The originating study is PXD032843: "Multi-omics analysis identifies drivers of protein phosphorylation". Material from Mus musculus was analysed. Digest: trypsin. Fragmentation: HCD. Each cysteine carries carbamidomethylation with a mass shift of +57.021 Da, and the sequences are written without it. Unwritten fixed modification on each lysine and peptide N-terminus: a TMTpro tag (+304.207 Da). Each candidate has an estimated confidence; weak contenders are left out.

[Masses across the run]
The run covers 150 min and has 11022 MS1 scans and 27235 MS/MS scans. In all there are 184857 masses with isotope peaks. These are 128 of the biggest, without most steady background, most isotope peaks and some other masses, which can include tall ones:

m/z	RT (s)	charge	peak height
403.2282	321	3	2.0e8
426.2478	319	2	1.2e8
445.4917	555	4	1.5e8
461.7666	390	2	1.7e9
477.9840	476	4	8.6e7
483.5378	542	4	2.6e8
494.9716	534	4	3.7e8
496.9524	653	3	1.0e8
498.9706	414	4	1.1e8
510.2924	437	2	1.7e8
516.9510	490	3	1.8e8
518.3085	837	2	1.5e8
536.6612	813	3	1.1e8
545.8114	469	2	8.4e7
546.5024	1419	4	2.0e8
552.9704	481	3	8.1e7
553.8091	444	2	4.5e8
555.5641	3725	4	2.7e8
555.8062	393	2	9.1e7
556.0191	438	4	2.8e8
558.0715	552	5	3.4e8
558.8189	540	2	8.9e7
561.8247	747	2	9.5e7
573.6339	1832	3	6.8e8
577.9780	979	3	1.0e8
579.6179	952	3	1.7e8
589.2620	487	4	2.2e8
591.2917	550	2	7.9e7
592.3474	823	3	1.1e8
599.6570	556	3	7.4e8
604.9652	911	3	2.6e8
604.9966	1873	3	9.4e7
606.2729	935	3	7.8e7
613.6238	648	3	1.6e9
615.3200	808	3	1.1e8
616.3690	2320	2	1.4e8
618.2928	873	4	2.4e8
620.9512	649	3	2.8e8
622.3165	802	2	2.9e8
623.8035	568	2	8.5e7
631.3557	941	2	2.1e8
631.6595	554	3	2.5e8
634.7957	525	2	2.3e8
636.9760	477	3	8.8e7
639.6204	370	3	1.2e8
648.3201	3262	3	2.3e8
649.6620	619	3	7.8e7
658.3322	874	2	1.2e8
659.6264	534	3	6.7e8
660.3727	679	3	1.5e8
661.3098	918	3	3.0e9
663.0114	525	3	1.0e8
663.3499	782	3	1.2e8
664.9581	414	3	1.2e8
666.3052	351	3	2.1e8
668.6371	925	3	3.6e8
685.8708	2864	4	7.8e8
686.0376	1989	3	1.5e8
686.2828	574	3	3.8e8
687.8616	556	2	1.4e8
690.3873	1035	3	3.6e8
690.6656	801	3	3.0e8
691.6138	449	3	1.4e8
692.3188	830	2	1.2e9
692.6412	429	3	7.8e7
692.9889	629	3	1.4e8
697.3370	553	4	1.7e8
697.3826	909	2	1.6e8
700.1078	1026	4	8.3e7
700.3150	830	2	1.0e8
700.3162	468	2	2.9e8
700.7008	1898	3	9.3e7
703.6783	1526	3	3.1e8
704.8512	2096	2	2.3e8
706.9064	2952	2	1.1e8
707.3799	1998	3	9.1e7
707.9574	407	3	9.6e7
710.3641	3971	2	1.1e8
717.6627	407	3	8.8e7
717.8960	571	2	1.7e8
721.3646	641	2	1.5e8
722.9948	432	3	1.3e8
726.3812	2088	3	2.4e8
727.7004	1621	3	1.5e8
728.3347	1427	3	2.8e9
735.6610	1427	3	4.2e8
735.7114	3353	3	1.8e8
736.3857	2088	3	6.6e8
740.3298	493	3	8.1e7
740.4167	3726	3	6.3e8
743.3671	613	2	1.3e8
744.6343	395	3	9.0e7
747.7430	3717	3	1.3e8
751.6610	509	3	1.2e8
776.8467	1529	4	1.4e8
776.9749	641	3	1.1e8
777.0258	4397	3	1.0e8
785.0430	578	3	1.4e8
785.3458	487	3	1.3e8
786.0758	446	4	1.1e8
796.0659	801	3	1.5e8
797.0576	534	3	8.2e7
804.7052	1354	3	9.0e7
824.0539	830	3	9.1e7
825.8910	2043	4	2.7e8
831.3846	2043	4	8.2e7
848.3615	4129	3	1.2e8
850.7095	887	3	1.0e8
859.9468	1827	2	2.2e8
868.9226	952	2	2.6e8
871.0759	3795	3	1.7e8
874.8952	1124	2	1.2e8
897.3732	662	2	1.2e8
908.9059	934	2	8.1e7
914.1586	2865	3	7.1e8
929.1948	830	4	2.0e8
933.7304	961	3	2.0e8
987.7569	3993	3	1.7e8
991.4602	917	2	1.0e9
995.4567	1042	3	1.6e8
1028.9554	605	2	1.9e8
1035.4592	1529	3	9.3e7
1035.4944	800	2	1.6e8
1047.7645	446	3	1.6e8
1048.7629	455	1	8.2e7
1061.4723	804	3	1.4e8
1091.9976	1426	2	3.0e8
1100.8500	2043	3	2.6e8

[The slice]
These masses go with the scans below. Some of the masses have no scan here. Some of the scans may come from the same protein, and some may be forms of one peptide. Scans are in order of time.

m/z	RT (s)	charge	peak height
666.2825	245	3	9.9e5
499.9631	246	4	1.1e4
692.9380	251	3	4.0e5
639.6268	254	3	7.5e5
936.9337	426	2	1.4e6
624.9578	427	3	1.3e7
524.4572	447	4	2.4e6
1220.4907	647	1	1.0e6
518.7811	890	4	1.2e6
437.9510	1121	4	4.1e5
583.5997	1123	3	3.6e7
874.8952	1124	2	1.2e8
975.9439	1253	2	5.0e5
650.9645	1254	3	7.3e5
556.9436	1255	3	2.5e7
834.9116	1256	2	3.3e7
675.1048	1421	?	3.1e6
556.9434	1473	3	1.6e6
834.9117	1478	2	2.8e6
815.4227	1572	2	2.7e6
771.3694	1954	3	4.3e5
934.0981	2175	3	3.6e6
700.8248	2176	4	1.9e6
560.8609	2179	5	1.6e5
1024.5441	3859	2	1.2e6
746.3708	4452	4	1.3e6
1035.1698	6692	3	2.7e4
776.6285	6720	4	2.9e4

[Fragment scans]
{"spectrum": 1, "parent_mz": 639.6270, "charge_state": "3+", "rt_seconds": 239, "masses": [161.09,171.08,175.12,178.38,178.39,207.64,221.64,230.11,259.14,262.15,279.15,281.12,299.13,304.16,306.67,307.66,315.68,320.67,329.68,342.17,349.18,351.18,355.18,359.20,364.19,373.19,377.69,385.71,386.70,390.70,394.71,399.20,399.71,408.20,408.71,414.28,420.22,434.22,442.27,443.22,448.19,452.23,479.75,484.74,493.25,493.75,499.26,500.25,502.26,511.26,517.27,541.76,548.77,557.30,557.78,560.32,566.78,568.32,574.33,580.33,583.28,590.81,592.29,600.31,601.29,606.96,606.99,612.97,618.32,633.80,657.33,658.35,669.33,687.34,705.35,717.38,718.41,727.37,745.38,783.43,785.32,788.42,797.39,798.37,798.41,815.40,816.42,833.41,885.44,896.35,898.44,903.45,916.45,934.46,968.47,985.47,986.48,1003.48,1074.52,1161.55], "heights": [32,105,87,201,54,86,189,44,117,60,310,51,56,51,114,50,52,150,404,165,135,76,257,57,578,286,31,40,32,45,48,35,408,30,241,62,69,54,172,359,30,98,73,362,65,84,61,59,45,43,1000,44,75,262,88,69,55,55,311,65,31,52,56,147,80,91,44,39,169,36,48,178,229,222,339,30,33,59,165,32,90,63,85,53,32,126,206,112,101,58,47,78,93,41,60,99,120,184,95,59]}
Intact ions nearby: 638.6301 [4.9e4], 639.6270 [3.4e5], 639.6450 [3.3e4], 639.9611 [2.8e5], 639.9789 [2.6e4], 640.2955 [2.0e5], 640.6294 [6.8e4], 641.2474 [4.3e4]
Putative peptide: HDTSASTQS(ph)TPASSR - leaning, 65%; alternatively HDTSAST(ph)QSTPASSR - doubtful, 10%; alternatively HDTSASTQST(ph)PASSR - doubtful, 10%; alternatively HDTSAS(ph)TQSTPASSR - doubtful, 10%
Annotation under the best match: 517.27 y(5)+; 364.19 b(4)-H2O++; 399.71 b(5)-H2O++; 329.68 b(3)++; 443.22 b(6)-H2O++; 279.15 b(2)++; 373.19 b(4)++; 557.30 b(2)+; 408.71 b(5)++; 687.34 y(7)-H3PO4+; 816.42 b(5)+; 221.64 b(1)++; 1003.48 y(10)-H3PO4+; 658.35 b(3)+; 442.27 b(1)+; 618.32 y(6)+; 745.38 b(4)+; 320.67 b(3)-H2O++; 600.31 y(6)-H2O+; 349.18 y(3)+; 815.40 y(8)-H3PO4+; 986.48 b(7)-H2O+; 259.14 y(5)++; 885.44 b(6)-H2O+; 452.23 b(6)++; 1074.52 y(11)-H3PO4+; 916.45 y(9)-H3PO4+; 606.96 precursor-H3PO4+++; 785.32 y(7)+; 557.78 b(8)-H2O++; 175.12 y(1)+; 493.75 b(7)-H2O++; 601.29 y(6)-NH3+; 903.45 b(6)+; 420.22 y(4)+; 788.42 a(5)+; 414.28 a(1)+; 499.26 y(5)-H2O+; 262.15 y(2)+; 500.25 y(5)-NH3+; 727.37 b(4)-H2O+; 1161.55 y(12)-H3PO4+; 896.35 y(8)-NH3+; 566.78 b(8)++; 230.11 int TQ; 798.41 b(5)-H2O+; 408.20 y(8)-H3PO4++; 717.38 a(4)+; 448.19 y(8)-H2O++

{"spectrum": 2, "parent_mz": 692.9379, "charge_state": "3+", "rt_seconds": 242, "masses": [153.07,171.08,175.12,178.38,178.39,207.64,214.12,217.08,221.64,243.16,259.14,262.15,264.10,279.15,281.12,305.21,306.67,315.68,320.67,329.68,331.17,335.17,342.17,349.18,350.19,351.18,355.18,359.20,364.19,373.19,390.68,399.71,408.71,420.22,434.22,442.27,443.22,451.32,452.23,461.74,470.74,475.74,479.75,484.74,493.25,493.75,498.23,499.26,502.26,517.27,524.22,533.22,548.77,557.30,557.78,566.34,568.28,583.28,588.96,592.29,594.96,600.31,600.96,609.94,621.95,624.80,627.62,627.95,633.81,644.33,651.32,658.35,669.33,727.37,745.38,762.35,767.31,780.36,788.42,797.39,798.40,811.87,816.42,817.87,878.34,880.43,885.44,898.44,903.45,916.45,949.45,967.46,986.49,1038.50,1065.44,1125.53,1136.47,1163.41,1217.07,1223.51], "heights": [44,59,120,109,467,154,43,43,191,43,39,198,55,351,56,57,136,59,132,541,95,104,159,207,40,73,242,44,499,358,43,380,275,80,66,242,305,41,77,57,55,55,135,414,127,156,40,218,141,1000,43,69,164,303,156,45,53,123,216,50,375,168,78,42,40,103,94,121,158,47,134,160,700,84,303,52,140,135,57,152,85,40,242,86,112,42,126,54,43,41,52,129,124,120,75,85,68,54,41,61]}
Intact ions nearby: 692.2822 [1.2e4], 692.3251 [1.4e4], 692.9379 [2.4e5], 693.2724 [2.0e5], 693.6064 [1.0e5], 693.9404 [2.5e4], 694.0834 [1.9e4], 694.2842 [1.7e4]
Putative peptide: HDTSAST(ph)QS(ph)T(ph)PASSR - leaning, 70%; alternatively HDTSAS(ph)TQS(ph)T(ph)PASSR - doubtful, 25%
Annotation under the best match: 517.27 y(5)+; 329.68 b(3)++; 364.19 b(4)-H2O++; 399.71 b(5)-H2O++; 373.19 b(4)++; 279.15 b(2)++; 443.22 b(6)-H2O++; 557.30 b(2)+; 745.38 b(4)+; 408.71 b(5)++; 442.27 b(1)+; 816.42 b(5)+; 499.26 y(5)-H2O+; 349.18 y(3)+; 262.15 y(2)+; 221.64 b(1)++; 600.31 y(6)-H3PO4+; 658.35 b(3)+; 493.75 b(7)-H3PO4++; 557.78 b(8)-H3PO4++; 767.31 y(7)-H3PO4+; 320.67 b(3)-H2O++; 885.44 b(6)-H2O+; 986.49 b(7)-H3PO4+; 175.12 y(1)+; 331.17 y(3)-H2O+; 798.40 b(5)-H2O+; 727.37 b(4)-H2O+; 420.22 y(4)+; 452.23 b(6)++; 788.42 a(5)+; 305.21 whole tag; 1163.41 y(10)-H3PO4+; 217.08 int DT; 903.45 b(6)+; 350.19 y(3)+ 13C; 259.14 y(5)++

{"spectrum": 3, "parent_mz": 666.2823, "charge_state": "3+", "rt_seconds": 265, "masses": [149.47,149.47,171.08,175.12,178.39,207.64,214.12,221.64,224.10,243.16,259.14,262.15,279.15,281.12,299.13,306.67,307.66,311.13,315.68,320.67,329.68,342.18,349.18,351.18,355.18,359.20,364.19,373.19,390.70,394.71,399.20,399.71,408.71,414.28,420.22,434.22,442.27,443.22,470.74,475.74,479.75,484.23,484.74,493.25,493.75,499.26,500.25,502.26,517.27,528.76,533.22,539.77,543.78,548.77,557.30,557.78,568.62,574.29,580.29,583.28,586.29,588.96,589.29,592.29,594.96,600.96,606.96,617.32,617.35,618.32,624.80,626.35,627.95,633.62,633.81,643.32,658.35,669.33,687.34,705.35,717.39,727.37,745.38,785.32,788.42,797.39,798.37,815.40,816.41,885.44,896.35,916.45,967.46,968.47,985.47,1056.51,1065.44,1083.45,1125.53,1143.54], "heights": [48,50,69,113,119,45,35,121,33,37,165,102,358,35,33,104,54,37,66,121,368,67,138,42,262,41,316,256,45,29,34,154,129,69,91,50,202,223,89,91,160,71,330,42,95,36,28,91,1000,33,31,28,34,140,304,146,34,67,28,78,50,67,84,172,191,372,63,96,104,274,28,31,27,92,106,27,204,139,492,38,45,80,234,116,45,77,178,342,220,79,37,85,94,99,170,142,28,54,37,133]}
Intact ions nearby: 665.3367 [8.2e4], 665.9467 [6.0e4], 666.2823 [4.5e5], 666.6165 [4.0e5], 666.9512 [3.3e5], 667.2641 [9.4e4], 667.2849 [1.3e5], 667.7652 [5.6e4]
Putative peptide: HDTSAS(ph)TQS(ph)TPASSR - fairly confident, 85%; alternatively HDTSAS(ph)TQST(ph)PASSR - doubtful, 15%
Annotation under the best match: 517.27 y(5)+; 687.34 y(7)-H3PO4+; 329.68 b(3)++; 279.15 b(2)++; 815.40 y(8)-H3PO4+; 364.19 b(4)-H2O++; 557.30 b(2)+; 618.32 y(6)+; 373.19 b(4)++; 745.38 b(4)+; 443.22 b(6)-H3PO4++; 816.41 b(5)+; 658.35 b(3)+; 442.27 b(1)+; 259.14 y(5)++; 399.71 b(5)-H2O++; 557.78 b(8)-H3PO4++; 349.18 y(3)+; 408.71 b(5)++; 320.67 b(3)-H2O++; 221.64 b(1)++; 785.32 y(7)+; 175.12 y(1)+; 262.15 y(2)+; 493.75 b(7)-H3PO4++; 633.62 precursor-H3PO4+++; 420.22 y(4)+; 916.45 y(9)-H3PO4+; 727.37 b(4)-H2O+; 885.44 b(6)-H3PO4+; 414.28 a(1)+; 1083.45 y(10)-H3PO4+; 788.42 a(5)+; 717.39 a(4)+; 896.35 y(8)-NH3+; 499.26 y(5)-H2O+; 500.25 y(5)-NH3+

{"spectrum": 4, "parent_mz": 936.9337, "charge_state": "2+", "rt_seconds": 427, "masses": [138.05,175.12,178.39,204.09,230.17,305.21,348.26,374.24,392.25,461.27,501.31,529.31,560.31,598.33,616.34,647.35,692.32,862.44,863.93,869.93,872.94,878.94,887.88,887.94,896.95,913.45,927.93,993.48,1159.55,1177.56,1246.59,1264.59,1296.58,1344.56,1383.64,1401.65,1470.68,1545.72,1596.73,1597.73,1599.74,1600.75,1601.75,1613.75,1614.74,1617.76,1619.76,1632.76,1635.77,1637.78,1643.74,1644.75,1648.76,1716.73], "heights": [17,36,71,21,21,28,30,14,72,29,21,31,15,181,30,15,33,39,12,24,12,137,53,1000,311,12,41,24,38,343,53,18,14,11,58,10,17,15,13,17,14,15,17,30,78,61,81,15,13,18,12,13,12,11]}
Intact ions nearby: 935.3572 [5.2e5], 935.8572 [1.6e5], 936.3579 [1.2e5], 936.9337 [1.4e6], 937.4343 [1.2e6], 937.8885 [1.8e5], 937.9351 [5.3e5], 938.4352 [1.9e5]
Putative peptide: SHS(ph)PSMSQSGSQLR - fairly confident, 95%
Annotation: 887.94 precursor-H3PO4++; 1177.56 y(11)+; 598.33 b(3)-H3PO4+; 392.25 b(1)+; 1383.64 y(13)-H3PO4+; 1246.59 y(12)-H3PO4+; 927.93 precursor-H2O++; 862.44 y(8)+; 1159.55 y(11)-H2O+; 175.12 y(1)+; 692.32 y(13)-H3PO4++; 529.31 b(2)+; 305.21 whole tag; 993.48 y(9)+; 501.31 a(2)+; 560.31 y(5)+; 647.35 y(6)+; 913.45 b(6)-H3PO4+; 1344.56 y(12)+

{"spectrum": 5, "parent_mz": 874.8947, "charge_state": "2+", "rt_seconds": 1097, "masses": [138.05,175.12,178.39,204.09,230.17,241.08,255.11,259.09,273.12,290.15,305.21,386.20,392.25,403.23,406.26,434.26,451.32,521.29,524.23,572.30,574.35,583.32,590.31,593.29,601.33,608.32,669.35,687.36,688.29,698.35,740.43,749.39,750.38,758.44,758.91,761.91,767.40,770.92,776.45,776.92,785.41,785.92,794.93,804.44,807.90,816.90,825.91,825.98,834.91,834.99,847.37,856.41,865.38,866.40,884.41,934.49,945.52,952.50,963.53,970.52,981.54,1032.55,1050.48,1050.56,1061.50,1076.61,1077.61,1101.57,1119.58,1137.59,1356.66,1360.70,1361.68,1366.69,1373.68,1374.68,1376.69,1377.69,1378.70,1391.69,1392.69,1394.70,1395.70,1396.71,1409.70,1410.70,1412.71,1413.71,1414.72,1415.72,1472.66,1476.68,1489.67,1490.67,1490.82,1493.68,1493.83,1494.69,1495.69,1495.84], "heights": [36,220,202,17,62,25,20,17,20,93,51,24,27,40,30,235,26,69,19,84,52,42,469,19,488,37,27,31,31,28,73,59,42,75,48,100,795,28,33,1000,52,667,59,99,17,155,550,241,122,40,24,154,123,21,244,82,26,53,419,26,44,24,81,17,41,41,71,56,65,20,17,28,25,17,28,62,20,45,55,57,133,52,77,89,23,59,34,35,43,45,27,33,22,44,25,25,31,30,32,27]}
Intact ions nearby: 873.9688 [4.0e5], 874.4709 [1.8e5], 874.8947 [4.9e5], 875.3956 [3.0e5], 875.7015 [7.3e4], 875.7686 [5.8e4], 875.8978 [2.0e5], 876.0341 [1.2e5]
Putative peptide: ESS(ph)PVPS(ph)PTLDR - fairly confident, 85%; alternatively ES(ph)SPVPS(ph)PTLDR - doubtful, 10%
Annotation under the best match: 767.40 y(7)-H3PO4+; 825.91 precursor-H3PO4++; 601.33 y(5)+; 590.31 b(3)-H3PO4+; 963.53 y(9)-H3PO4+; 884.41 b(5)+; 434.26 b(1)+; 175.12 y(1)+; 856.41 a(5)+; 865.38 y(7)+; 290.15 y(2)+; 1050.48 b(7)-H3PO4+; 521.29 b(2)+; 305.21 whole tag; 583.32 y(5)-H2O+; 1061.50 y(9)+; 403.23 y(3)+; 1476.68 b(11)-H3PO4+; 687.36 b(4)-H3PO4+; 688.29 b(3)+; 406.26 a(1)+; 386.20 y(3)-NH3+; 847.37 y(7)-H2O+; 866.40 y(7)+ 13C; 273.12 y(2)-NH3+

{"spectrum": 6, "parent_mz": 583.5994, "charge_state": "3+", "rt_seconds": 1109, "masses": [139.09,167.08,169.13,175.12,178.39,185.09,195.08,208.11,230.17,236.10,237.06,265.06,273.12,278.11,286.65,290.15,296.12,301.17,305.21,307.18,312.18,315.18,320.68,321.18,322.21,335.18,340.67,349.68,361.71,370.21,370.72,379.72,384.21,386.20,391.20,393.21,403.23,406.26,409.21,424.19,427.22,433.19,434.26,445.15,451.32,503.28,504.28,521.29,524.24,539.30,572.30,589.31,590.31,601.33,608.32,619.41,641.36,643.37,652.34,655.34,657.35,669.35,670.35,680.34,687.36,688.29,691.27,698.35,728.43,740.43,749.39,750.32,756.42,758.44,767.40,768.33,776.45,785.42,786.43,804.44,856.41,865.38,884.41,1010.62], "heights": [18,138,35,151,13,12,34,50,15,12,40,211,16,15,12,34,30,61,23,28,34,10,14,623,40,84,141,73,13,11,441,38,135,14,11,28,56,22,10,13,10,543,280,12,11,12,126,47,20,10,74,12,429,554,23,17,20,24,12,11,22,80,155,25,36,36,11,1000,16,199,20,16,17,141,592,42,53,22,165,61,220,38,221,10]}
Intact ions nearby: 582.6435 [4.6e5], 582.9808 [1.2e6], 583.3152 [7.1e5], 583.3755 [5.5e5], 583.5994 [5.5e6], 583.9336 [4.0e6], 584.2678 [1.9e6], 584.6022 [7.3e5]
The same neutral mass as scan 5, at another charge and at about the same time. Shared peaks include that scan's b(2)+, b(3)+, b(5)+, y(1)+, y(2)+, y(3)+, y(5)+ and y(7)+.
Putative peptide: ESS(ph)PVPS(ph)PTLDR - confident, 98%
Annotation: 767.40 y(7)-H3PO4+; 601.33 y(5)+; 433.19 y(7)++; 590.31 b(3)-H3PO4+; 434.26 b(1)+; 884.41 b(5)+; 856.41 a(5)+; 265.06 int S(ph)P; 786.43 b(5)-H3PO4+; 670.35 y(6)-H3PO4+; 175.12 y(1)+; 384.21 y(7)-H3PO4++; 504.28 y(4)+; 301.17 y(5)++; 403.23 y(3)+; 521.29 b(2)+; 768.33 y(6)+; 237.06 int S(ph)P-CO; 865.38 y(7)+; 687.36 b(4)-H3PO4+; 688.29 b(3)+; 290.15 y(2)+; 305.21 whole tag; 406.26 a(1)+; 750.32 y(6)-H2O+; 273.12 y(2)-NH3+; 386.20 y(3)-NH3+; 424.19 y(7)-H2O++; 503.28 b(2)-H2O+; 691.27 int PS(ph)PTLD; 427.22 int PTLD

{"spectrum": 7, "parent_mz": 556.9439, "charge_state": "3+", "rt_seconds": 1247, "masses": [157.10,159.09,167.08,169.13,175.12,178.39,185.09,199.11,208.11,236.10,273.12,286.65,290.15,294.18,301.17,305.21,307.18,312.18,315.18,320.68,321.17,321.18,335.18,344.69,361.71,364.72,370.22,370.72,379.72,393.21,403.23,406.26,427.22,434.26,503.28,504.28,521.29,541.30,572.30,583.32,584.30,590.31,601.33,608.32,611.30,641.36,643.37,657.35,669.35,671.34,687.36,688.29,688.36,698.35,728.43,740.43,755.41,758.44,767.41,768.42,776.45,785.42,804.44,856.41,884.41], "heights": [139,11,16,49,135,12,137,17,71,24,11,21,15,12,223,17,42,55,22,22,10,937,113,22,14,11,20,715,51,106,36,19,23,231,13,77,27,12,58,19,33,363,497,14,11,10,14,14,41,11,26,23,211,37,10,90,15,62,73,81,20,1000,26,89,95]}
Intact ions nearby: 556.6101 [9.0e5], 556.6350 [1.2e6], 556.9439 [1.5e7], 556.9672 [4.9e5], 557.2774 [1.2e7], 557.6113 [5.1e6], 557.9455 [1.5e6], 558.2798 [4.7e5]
Relative to scan 5, the neutral mass is about 79.96 Da lighter. The peaks in common include scan 5's b(1)+, b(2)+, b(3)+, b(5)+, y(1)+, y(2)+, y(3)+ and y(5)+. Shifted by that mass: that scan's y(7)+ to 785.42.
Putative peptide: ESS(ph)PVPSPTLDR - fairly confident, 95%
Annotation: 785.42 y(7)+; 601.33 y(5)+; 590.31 b(3)-H3PO4+; 434.26 b(1)+; 301.17 y(5)++; 688.36 y(6)+; 157.10 int PS-CO; 185.09 int PS; 175.12 y(1)+; 393.21 y(7)++; 884.41 b(5)+; 856.41 a(5)+; 504.28 y(4)+; 767.41 y(7)-H2O+; 403.23 y(3)+; 584.30 y(5)-NH3+; 521.29 b(2)+; 687.36 b(4)-H3PO4+; 688.29 b(3)+; 427.22 int PTLD; 344.69 y(6)++; 583.32 y(5)-H2O+; 406.26 a(1)+; 199.11 int PT; 305.21 whole tag; 167.08 int PS-H2O; 290.15 y(2)+; 503.28 b(2)-H2O+; 294.18 int PVP; 273.12 y(2)-NH3+; 671.34 y(6)-NH3+; 611.30 int PSPTLD

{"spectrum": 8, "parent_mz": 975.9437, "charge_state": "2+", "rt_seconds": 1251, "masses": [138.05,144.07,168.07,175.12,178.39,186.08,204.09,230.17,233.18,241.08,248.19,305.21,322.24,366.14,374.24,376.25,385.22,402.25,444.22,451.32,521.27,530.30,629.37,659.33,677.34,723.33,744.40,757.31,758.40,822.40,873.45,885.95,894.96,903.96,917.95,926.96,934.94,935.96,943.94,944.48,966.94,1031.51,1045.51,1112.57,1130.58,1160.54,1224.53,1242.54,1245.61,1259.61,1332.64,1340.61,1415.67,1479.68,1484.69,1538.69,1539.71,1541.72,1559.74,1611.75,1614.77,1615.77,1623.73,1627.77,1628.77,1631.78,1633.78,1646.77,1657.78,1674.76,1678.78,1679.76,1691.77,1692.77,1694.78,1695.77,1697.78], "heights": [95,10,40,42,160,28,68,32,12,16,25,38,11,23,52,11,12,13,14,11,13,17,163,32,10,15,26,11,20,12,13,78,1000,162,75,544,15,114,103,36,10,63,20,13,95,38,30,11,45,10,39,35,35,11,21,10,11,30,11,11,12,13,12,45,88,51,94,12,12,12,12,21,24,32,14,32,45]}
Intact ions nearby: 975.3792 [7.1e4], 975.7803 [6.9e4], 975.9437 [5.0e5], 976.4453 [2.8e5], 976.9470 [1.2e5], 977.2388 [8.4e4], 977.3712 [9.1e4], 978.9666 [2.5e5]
Putative peptide: S(ph)M(ox)SDVSAEDVQNLR - confident, 99%
Annotation: 926.96 precursor-H3PO4++; 629.37 y(5)+; 943.94 precursor-CH4SO++; 1130.58 y(10)+; 1031.51 y(9)+; 1245.61 y(11)+; 175.12 y(1)+; 1332.64 y(12)+; 305.21 whole tag; 944.48 y(8)+; 1415.67 y(13)-CH4SO+; 1224.53 b(9)-H3PO4+; 744.40 y(6)+; 1679.76 b(13)-H3PO4+ 13C; 530.30 y(4)+; 723.33 b(4)-H3PO4+; 444.22 a(1)+; 1112.57 y(10)-H2O+; 402.25 y(3)+; 521.27 b(2)-H3PO4+; 873.45 y(7)+; 385.22 y(3)-NH3+; 1678.78 b(13)-H3PO4+; 822.40 b(5)-H3PO4+; 757.31 b(4)-CH4SO+; 1479.68 y(13)+; 966.94 precursor-H2O++

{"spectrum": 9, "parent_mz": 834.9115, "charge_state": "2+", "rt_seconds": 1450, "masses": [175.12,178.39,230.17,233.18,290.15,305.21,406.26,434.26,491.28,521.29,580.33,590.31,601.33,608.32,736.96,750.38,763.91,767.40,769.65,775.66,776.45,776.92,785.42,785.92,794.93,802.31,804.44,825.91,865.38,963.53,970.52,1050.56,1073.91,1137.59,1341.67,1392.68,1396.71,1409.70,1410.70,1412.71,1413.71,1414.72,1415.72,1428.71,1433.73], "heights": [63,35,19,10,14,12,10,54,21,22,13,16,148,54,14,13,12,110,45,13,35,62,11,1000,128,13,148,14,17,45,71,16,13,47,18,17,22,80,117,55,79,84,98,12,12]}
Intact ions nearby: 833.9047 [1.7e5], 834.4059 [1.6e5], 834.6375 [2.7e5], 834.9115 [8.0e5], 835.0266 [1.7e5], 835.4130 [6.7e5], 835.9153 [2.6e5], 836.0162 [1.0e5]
The same neutral mass as scan 7, at another charge, but 3 min later. A modification may sit on another residue here, which would move the fragments between the two sites. Recurring here: scan 7's b(1)+, b(2)+, y(1)+, y(2)+ and y(5)+.
Putative peptide: ESSPVPS(ph)PTLDR - confident, 99%
Annotation: 785.92 precursor-H3PO4++; 804.44 b(5)+; 601.33 y(5)+; 767.40 y(7)-H3PO4+; 970.52 b(7)-H3PO4+; 175.12 y(1)+; 434.26 b(1)+; 608.32 b(3)+; 1137.59 y(11)-H3PO4+; 963.53 y(9)-H3PO4+; 776.45 a(5)+; 521.29 b(2)+; 865.38 y(7)+; 590.31 b(3)-H2O+; 1050.56 y(10)-H3PO4+; 290.15 y(2)+; 825.91 precursor-H2O++; 580.33 a(3)+; 305.21 whole tag; 406.26 a(1)+

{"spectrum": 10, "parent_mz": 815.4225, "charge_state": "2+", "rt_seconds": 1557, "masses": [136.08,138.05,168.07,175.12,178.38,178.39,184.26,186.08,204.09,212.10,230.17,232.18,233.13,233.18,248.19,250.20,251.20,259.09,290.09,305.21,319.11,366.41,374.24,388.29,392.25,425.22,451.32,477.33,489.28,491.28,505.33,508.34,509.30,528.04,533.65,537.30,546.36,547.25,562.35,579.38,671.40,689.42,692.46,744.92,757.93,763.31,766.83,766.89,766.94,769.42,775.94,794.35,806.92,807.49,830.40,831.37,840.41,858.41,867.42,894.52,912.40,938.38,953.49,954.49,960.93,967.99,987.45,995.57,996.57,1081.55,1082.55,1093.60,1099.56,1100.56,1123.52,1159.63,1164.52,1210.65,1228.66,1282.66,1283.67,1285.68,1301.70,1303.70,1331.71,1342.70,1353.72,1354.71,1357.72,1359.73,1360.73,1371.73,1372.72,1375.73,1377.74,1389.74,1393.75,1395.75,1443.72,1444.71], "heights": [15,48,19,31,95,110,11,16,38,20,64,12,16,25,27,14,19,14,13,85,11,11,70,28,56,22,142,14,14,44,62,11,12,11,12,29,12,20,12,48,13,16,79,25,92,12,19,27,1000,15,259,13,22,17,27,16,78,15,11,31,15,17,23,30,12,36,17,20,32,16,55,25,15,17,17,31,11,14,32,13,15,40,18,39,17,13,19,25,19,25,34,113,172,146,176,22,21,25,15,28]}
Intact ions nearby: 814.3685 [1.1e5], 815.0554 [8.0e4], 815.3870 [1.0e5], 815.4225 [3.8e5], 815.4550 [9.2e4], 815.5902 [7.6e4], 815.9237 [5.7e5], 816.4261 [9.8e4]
Putative peptide: S(ph)YTSDLQK - tentative, 55%; alternatively SYT(ph)SDLQK - doubtful, 25%; alternatively SYTS(ph)DLQK - doubtful, 10%
Annotation under the best match: 451.32 y(1)+; 305.21 whole tag; 692.46 y(3)+; 840.41 b(5)-H3PO4+; 579.38 y(2)+; 894.52 y(5)+; 537.30 b(2)-H3PO4+; 953.49 b(6)-H3PO4+; 995.57 y(6)+; 807.49 y(4)+; 938.38 b(5)+; 1081.55 b(7)-H3PO4+; 136.08 imm(Y); 489.28 y(6)-H2O++; 562.35 y(2)-NH3+

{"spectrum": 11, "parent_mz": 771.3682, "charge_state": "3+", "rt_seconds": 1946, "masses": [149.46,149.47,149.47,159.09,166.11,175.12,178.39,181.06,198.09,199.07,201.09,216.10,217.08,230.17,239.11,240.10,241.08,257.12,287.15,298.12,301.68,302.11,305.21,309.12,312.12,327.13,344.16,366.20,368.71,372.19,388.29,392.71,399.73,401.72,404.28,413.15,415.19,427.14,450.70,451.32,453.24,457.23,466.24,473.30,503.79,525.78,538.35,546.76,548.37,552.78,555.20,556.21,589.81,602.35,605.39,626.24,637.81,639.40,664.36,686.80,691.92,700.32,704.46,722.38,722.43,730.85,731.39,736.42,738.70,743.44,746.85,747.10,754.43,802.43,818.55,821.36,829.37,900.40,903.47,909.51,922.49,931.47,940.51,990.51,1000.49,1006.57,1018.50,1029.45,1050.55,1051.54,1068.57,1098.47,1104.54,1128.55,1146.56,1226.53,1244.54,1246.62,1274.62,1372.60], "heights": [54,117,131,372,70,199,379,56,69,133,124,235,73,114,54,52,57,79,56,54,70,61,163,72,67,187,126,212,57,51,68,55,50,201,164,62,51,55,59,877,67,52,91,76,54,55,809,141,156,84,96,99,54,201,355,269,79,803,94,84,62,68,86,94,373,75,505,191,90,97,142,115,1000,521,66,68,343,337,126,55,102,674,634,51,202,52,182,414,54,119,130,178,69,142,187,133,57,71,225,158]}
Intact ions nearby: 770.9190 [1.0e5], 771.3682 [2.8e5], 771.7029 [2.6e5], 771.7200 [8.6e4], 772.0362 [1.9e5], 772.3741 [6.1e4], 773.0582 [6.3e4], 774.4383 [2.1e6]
Putative peptide: VS(ph)EEAESQQWDTSK - confident, 99%
Annotation: 754.43 y(4)+; 451.32 y(1)+; 538.35 y(2)+; 639.40 y(3)+; 931.47 b(6)-H3PO4+; 940.51 y(5)+; 802.43 b(5)-H3PO4+; 731.39 b(4)-H3PO4+; 1029.45 b(6)+; 159.09 imm(W); 829.37 b(4)+; 900.40 b(5)+; 216.10 int SQ; 1274.62 b(9)-H3PO4+; 602.35 b(3)-H3PO4+; 736.42 y(4)-H2O+; 1146.56 b(8)-H3PO4+; 1018.50 b(7)-H3PO4+; 1098.47 b(7)-H2O+; 404.28 b(1)+; 305.21 whole tag; 1372.60 b(9)+; 1226.53 b(8)-H2O+; 199.07 int ES-H2O; 1068.57 y(6)+; 344.16 int SQQ; 201.09 int EA; 1051.54 y(6)-NH3+; 922.49 y(5)-H2O+; 257.12 int QQ; 473.30 b(2)-H3PO4+; 217.08 int ES; 198.09 int SQ-H2O; 700.32 b(3)+; 302.11 int WD; 1244.54 b(8)+; 368.71 y(4)-H2O++; 525.78 y(6)-H2O++; 589.81 y(7)-H2O++; 1050.55 y(6)-H2O+

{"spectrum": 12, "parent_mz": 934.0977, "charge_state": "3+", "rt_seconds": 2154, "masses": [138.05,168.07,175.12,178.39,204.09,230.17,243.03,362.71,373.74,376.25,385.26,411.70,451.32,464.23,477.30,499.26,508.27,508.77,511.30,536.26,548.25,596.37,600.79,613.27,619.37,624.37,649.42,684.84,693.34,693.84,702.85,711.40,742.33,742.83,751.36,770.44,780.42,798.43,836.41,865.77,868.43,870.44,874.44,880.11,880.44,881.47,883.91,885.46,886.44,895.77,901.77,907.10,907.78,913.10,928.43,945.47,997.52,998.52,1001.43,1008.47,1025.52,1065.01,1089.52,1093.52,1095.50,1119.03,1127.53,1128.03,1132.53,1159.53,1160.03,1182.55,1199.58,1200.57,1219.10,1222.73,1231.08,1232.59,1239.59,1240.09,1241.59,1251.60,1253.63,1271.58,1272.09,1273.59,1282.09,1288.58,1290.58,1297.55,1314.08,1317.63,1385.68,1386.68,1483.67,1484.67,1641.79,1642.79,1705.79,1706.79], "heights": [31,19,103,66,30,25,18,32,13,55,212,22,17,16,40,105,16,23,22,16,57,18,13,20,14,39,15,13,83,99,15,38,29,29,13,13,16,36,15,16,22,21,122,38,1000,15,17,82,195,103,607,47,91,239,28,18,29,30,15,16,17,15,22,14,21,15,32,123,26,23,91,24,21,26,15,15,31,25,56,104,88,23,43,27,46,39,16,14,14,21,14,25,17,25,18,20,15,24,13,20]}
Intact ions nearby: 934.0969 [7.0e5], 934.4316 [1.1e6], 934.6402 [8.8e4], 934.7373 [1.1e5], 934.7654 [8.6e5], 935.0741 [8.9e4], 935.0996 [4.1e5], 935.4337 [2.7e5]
Putative peptide: ATFSSM(ox)SGLDSVSDSGEGRGS(ph)PLR - confident, 99%
Annotation: 385.26 y(3)+; 499.26 y(10)-H3PO4++; 175.12 y(1)+; 693.84 y(14)-H3PO4++ 13C; 693.34 y(14)-H3PO4++; 548.25 y(10)++; 376.25 b(1)+; 1253.63 b(10)-CH4SO+; 477.30 b(2)+; 624.37 b(3)+; 711.40 b(4)+; 798.43 b(5)+; 362.71 y(7)-H3PO4++; 998.52 y(10)-H3PO4+ 13C; 742.83 y(14)++ 13C; 742.33 y(14)++; 997.52 y(10)-H3PO4+; 1200.57 y(12)-H3PO4+ 13C; 1386.68 y(14)-H3PO4+ 13C; 1317.63 b(10)+; 1642.79 b(14)-CH4SO+ 13C; 1159.53 b(21)-H3PO4++; 1089.52 b(8)+; 411.70 y(7)++; 511.30 y(5)-H3PO4+; 1199.58 y(12)-H3PO4+; 1297.55 y(12)+; 1095.50 y(10)+; 1484.67 y(14)+ 13C; 1706.79 b(14)+ 13C; 945.47 b(6)+; 596.37 a(3)+; 1483.67 y(14)+; 1025.52 b(8)-CH4SO+; 1385.68 y(14)-H3PO4+; 1008.47 y(9)+; 780.42 b(5)-H2O+; 1641.79 b(14)-CH4SO+; 881.47 b(6)-CH4SO+; 770.44 a(5)+; 1705.79 b(14)+

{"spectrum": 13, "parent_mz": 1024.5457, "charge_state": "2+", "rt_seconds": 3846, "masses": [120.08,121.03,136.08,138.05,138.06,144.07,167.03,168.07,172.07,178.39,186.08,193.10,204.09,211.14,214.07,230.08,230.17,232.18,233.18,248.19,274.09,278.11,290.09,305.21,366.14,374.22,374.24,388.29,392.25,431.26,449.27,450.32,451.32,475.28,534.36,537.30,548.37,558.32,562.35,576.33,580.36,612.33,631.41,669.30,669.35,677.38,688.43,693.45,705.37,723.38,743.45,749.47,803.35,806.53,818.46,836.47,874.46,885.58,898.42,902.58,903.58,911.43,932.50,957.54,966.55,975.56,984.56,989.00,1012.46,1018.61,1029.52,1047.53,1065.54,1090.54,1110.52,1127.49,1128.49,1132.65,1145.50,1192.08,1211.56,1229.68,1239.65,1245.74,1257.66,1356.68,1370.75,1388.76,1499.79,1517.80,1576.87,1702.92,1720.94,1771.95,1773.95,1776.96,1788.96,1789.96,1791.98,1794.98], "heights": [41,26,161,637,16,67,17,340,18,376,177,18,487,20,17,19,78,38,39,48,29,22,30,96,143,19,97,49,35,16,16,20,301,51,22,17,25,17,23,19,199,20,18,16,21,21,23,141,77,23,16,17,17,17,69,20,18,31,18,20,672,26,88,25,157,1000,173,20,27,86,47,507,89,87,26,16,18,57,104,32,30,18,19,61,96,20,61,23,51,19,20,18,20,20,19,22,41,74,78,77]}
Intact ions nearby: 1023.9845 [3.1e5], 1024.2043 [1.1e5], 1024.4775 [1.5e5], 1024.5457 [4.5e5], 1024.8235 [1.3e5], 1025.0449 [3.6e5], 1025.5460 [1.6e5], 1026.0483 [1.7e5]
Putative peptide: S(ph)TTELNDPLIEK - tentative, 55%; alternatively ST(ph)TELNDPLIEK - doubtful, 30%; alternatively STT(ph)ELNDPLIEK - doubtful, 15%
Annotation under the best match: 975.56 precursor-H3PO4++; 903.58 y(5)+; 1047.53 b(7)-H3PO4+; 451.32 y(1)+; 580.36 y(2)+; 693.45 y(3)+; 1145.50 b(7)+; 305.21 whole tag; 1257.66 b(9)-H3PO4+; 932.50 b(6)-H3PO4+; 1018.61 y(6)+; 705.37 b(4)-H3PO4+; 818.46 b(5)-H3PO4+; 1245.74 y(8)+; 1370.75 b(10)-H3PO4+; 1132.65 y(7)+; 475.28 b(2)-H3PO4+; 1499.79 b(11)-H3PO4+; 885.58 y(5)-H2O+; 1012.46 b(6)-H2O+; 562.35 y(2)-H2O+; 211.14 int PL; 1576.87 y(11)+; 576.33 b(3)-H3PO4+; 230.08 int ND; 898.42 b(5)-H2O+; 1128.49 b(7)-NH3+; 806.53 y(4)+; 558.32 y(7)-NH3++; 803.35 b(4)+; 1127.49 b(7)-H2O+

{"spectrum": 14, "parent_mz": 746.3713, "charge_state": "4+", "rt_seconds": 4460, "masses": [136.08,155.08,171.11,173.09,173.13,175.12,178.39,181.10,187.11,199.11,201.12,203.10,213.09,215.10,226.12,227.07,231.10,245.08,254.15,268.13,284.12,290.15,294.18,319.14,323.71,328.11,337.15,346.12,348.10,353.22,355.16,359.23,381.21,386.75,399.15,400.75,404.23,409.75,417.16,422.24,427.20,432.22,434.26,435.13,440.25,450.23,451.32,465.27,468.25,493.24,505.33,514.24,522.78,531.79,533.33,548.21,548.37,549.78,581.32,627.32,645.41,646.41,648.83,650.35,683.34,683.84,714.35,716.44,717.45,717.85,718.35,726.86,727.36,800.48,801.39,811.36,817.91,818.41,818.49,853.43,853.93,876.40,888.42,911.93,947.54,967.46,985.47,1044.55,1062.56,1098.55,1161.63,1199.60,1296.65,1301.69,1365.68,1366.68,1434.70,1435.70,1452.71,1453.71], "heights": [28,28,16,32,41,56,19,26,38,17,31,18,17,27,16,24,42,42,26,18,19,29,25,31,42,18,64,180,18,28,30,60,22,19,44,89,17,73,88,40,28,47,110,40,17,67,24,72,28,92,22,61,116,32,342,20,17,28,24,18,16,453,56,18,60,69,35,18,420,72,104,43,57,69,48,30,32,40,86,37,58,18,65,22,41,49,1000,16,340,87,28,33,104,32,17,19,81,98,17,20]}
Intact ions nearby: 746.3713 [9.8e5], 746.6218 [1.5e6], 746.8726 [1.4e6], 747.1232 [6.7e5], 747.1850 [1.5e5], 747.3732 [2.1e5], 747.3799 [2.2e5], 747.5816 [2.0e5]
Putative peptide: EVIATEDVASLSS(ph)PTLPSSSLSHDR - fairly confident, 95%
Annotation: 985.47 y(9)+; 646.41 b(3)+; 717.45 b(4)+; 533.33 b(2)+; 1062.56 b(7)+; 346.12 int TED; 434.26 b(1)+; 1296.65 y(12)+; 493.24 y(9)++; 417.16 int ATED; 1098.55 y(10)+; 818.49 b(5)+; 683.84 y(13)-H3PO4++ 13C; 800.48 b(5)-H2O+; 888.42 y(8)+; 514.24 y(4)+; 683.34 y(13)-H3PO4++; 727.36 y(14)-H3PO4++ 13C; 648.83 y(12)++; 175.12 y(1)+; 967.46 y(9)-H2O+; 801.39 y(7)+; 726.86 y(14)-H3PO4++; 245.08 int ED; 231.10 int TE; 173.13 int SL-CO; 947.54 b(6)+; 187.11 int DV-CO; 714.35 y(6)+; 1199.60 y(11)+; 173.09 int AT; 1301.69 b(10)-H2O+; 201.12 int SL; 290.15 y(2)+; 427.20 y(3)+; 1161.63 b(8)+; 549.78 y(10)++; 155.08 int AT-H2O; 215.10 int DV; 181.10 int PT-H2O; 227.07 int ED-H2O; 505.33 a(2)+; 1453.71 y(14)-H3PO4+ 13C; 1366.68 y(13)-H3PO4+ 13C; 203.10 int TE-CO; 627.32 y(5)+; 328.11 int TED-H2O; 1365.68 y(13)-H3PO4+; 199.11 int PT; 213.09 int TE-H2O; 1452.71 y(14)-H3PO4+; 1044.55 b(7)-H2O+; 171.11 int VA

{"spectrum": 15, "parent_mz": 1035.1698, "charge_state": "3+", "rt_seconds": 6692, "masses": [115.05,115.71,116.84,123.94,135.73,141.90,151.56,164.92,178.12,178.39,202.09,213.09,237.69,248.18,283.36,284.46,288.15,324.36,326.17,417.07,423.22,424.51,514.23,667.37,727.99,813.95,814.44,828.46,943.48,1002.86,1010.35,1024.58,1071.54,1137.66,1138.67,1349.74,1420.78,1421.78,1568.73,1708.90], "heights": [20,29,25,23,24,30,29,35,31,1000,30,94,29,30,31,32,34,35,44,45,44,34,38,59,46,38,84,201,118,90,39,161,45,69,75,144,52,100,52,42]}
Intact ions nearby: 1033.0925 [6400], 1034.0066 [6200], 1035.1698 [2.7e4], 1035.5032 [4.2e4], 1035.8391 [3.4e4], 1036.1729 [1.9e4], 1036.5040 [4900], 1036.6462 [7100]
Putative peptide: SQFFEQGSSDS(ph)VAPDLPVPTLSAPSR - doubtful, 30%; alternatively SQFFEQGSS(ph)DSVAPDLPVPTLSAPSR - doubtful, 30%; alternatively SQFFEQGS(ph)SDSVAPDLPVPTLSAPSR - doubtful, 30%
Annotation under the best match: 828.46 y(8)+; 1024.58 y(10)+; 1349.74 y(13)+; 943.48 b(5)+; 814.44 b(4)+; 1138.67 y(11)+ 13C; 1137.66 y(11)+; 667.37 b(3)+; 1420.78 y(14)+; 1071.54 b(6)+; 423.22 int PDLP; 326.17 int PDL

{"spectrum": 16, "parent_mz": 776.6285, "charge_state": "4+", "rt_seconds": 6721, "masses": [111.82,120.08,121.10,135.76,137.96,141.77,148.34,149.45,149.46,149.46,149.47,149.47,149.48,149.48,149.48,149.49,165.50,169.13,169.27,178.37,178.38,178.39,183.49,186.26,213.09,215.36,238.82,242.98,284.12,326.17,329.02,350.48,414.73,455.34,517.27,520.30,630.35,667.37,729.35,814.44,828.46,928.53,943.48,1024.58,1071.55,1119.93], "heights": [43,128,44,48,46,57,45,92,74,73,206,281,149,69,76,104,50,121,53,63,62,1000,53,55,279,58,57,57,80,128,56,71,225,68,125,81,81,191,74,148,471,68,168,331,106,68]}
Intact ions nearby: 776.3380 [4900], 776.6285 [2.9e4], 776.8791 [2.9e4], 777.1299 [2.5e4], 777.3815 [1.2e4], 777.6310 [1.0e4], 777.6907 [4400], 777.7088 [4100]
Putative peptide: SQFFEQGS(ph)SDSVAPDLPVPTLSAPSR - doubtful, 30%; alternatively SQFFEQGSSDS(ph)VAPDLPVPTLSAPSR - doubtful, 30%; alternatively SQFFEQGSS(ph)DSVAPDLPVPTLSAPSR - doubtful, 25%
Annotation under the best match: 828.46 y(8)+; 1024.58 y(10)+; 414.73 y(8)++; 667.37 b(3)+; 943.48 b(5)+; 814.44 b(4)+; 120.08 imm(F); 326.17 int PDL; 517.27 y(5)+; 1071.55 b(6)+; 630.35 y(6)+; 520.30 b(2)+; 284.12 int APD

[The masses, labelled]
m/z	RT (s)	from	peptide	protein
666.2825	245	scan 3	HDTSAS(ph)TQS(ph)TPASSR (site uncertain)	Sptbn1
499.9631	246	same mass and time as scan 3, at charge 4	HDTSAS(ph)TQS(ph)TPASSR (site uncertain)	Sptbn1
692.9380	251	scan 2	HDTSAST(ph)QS(ph)T(ph)PASSR (site uncertain)	Sptbn1
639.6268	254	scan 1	HDTSASTQS(ph)TPASSR (site uncertain)	Sptbn1
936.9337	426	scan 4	SHS(ph)PSMSQSGSQLR	Lmo7
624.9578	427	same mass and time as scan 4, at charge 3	SHS(ph)PSMSQSGSQLR	Lmo7
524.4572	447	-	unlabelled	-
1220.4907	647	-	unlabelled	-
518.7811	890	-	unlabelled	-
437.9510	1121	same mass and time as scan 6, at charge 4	ESS(ph)PVPS(ph)PTLDR	Sptbn1
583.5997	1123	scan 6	ESS(ph)PVPS(ph)PTLDR	Sptbn1
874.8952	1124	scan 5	ESS(ph)PVPS(ph)PTLDR (site uncertain)	Sptbn1
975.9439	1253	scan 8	S(ph)M(ox)SDVSAEDVQNLR	Lmo7
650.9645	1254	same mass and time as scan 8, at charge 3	S(ph)M(ox)SDVSAEDVQNLR	Lmo7
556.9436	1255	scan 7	ESS(ph)PVPSPTLDR	Sptbn1
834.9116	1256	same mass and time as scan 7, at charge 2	ESS(ph)PVPSPTLDR	Sptbn1
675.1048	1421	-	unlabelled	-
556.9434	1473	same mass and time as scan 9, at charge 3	ESSPVPS(ph)PTLDR	Sptbn1
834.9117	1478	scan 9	ESSPVPS(ph)PTLDR	Sptbn1
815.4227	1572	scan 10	S(ph)YTSDLQK (site uncertain)	Lmo7
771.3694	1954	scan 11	VS(ph)EEAESQQWDTSK	Sptbn1
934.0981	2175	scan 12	ATFSSM(ox)SGLDSVSDSGEGRGS(ph)PLR	Lmo7
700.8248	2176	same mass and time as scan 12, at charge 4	ATFSSM(ox)SGLDSVSDSGEGRGS(ph)PLR	Lmo7
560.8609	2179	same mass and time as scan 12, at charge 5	ATFSSM(ox)SGLDSVSDSGEGRGS(ph)PLR	Lmo7
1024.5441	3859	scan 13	S(ph)TTELNDPLIEK (site uncertain)	Lmo7
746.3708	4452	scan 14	EVIATEDVASLSS(ph)PTLPSSSLSHDR	Lmo7
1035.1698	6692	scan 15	SQFFEQGSSDS(ph)VAPDLPVPTLSAPSR (site uncertain)	Lmo7
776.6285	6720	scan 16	SQFFEQGS(ph)SDSVAPDLPVPTLSAPSR (site uncertain)	Lmo7

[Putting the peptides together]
- Scans 1, 2, 3, 5, 6, 7, 9 and 11: 3 peptides of Spectrin beta chain, non-erythrocytic 1 (Sptbn1, Q62261). These scans cover residues 2109-2122, 2162-2173 and 2310-2324 of its 2363 residues.
- Scans 4, 8, 10, 12, 13, 14, 15 and 16: 7 peptides of LIM domain only 7 (Lmo7, E9PYF4). These scans cover residues 652-665, 699-706, 970-994, 1000-1023, 1191-1216, 1446-1457 and 1607-1620 of its 1699 residues.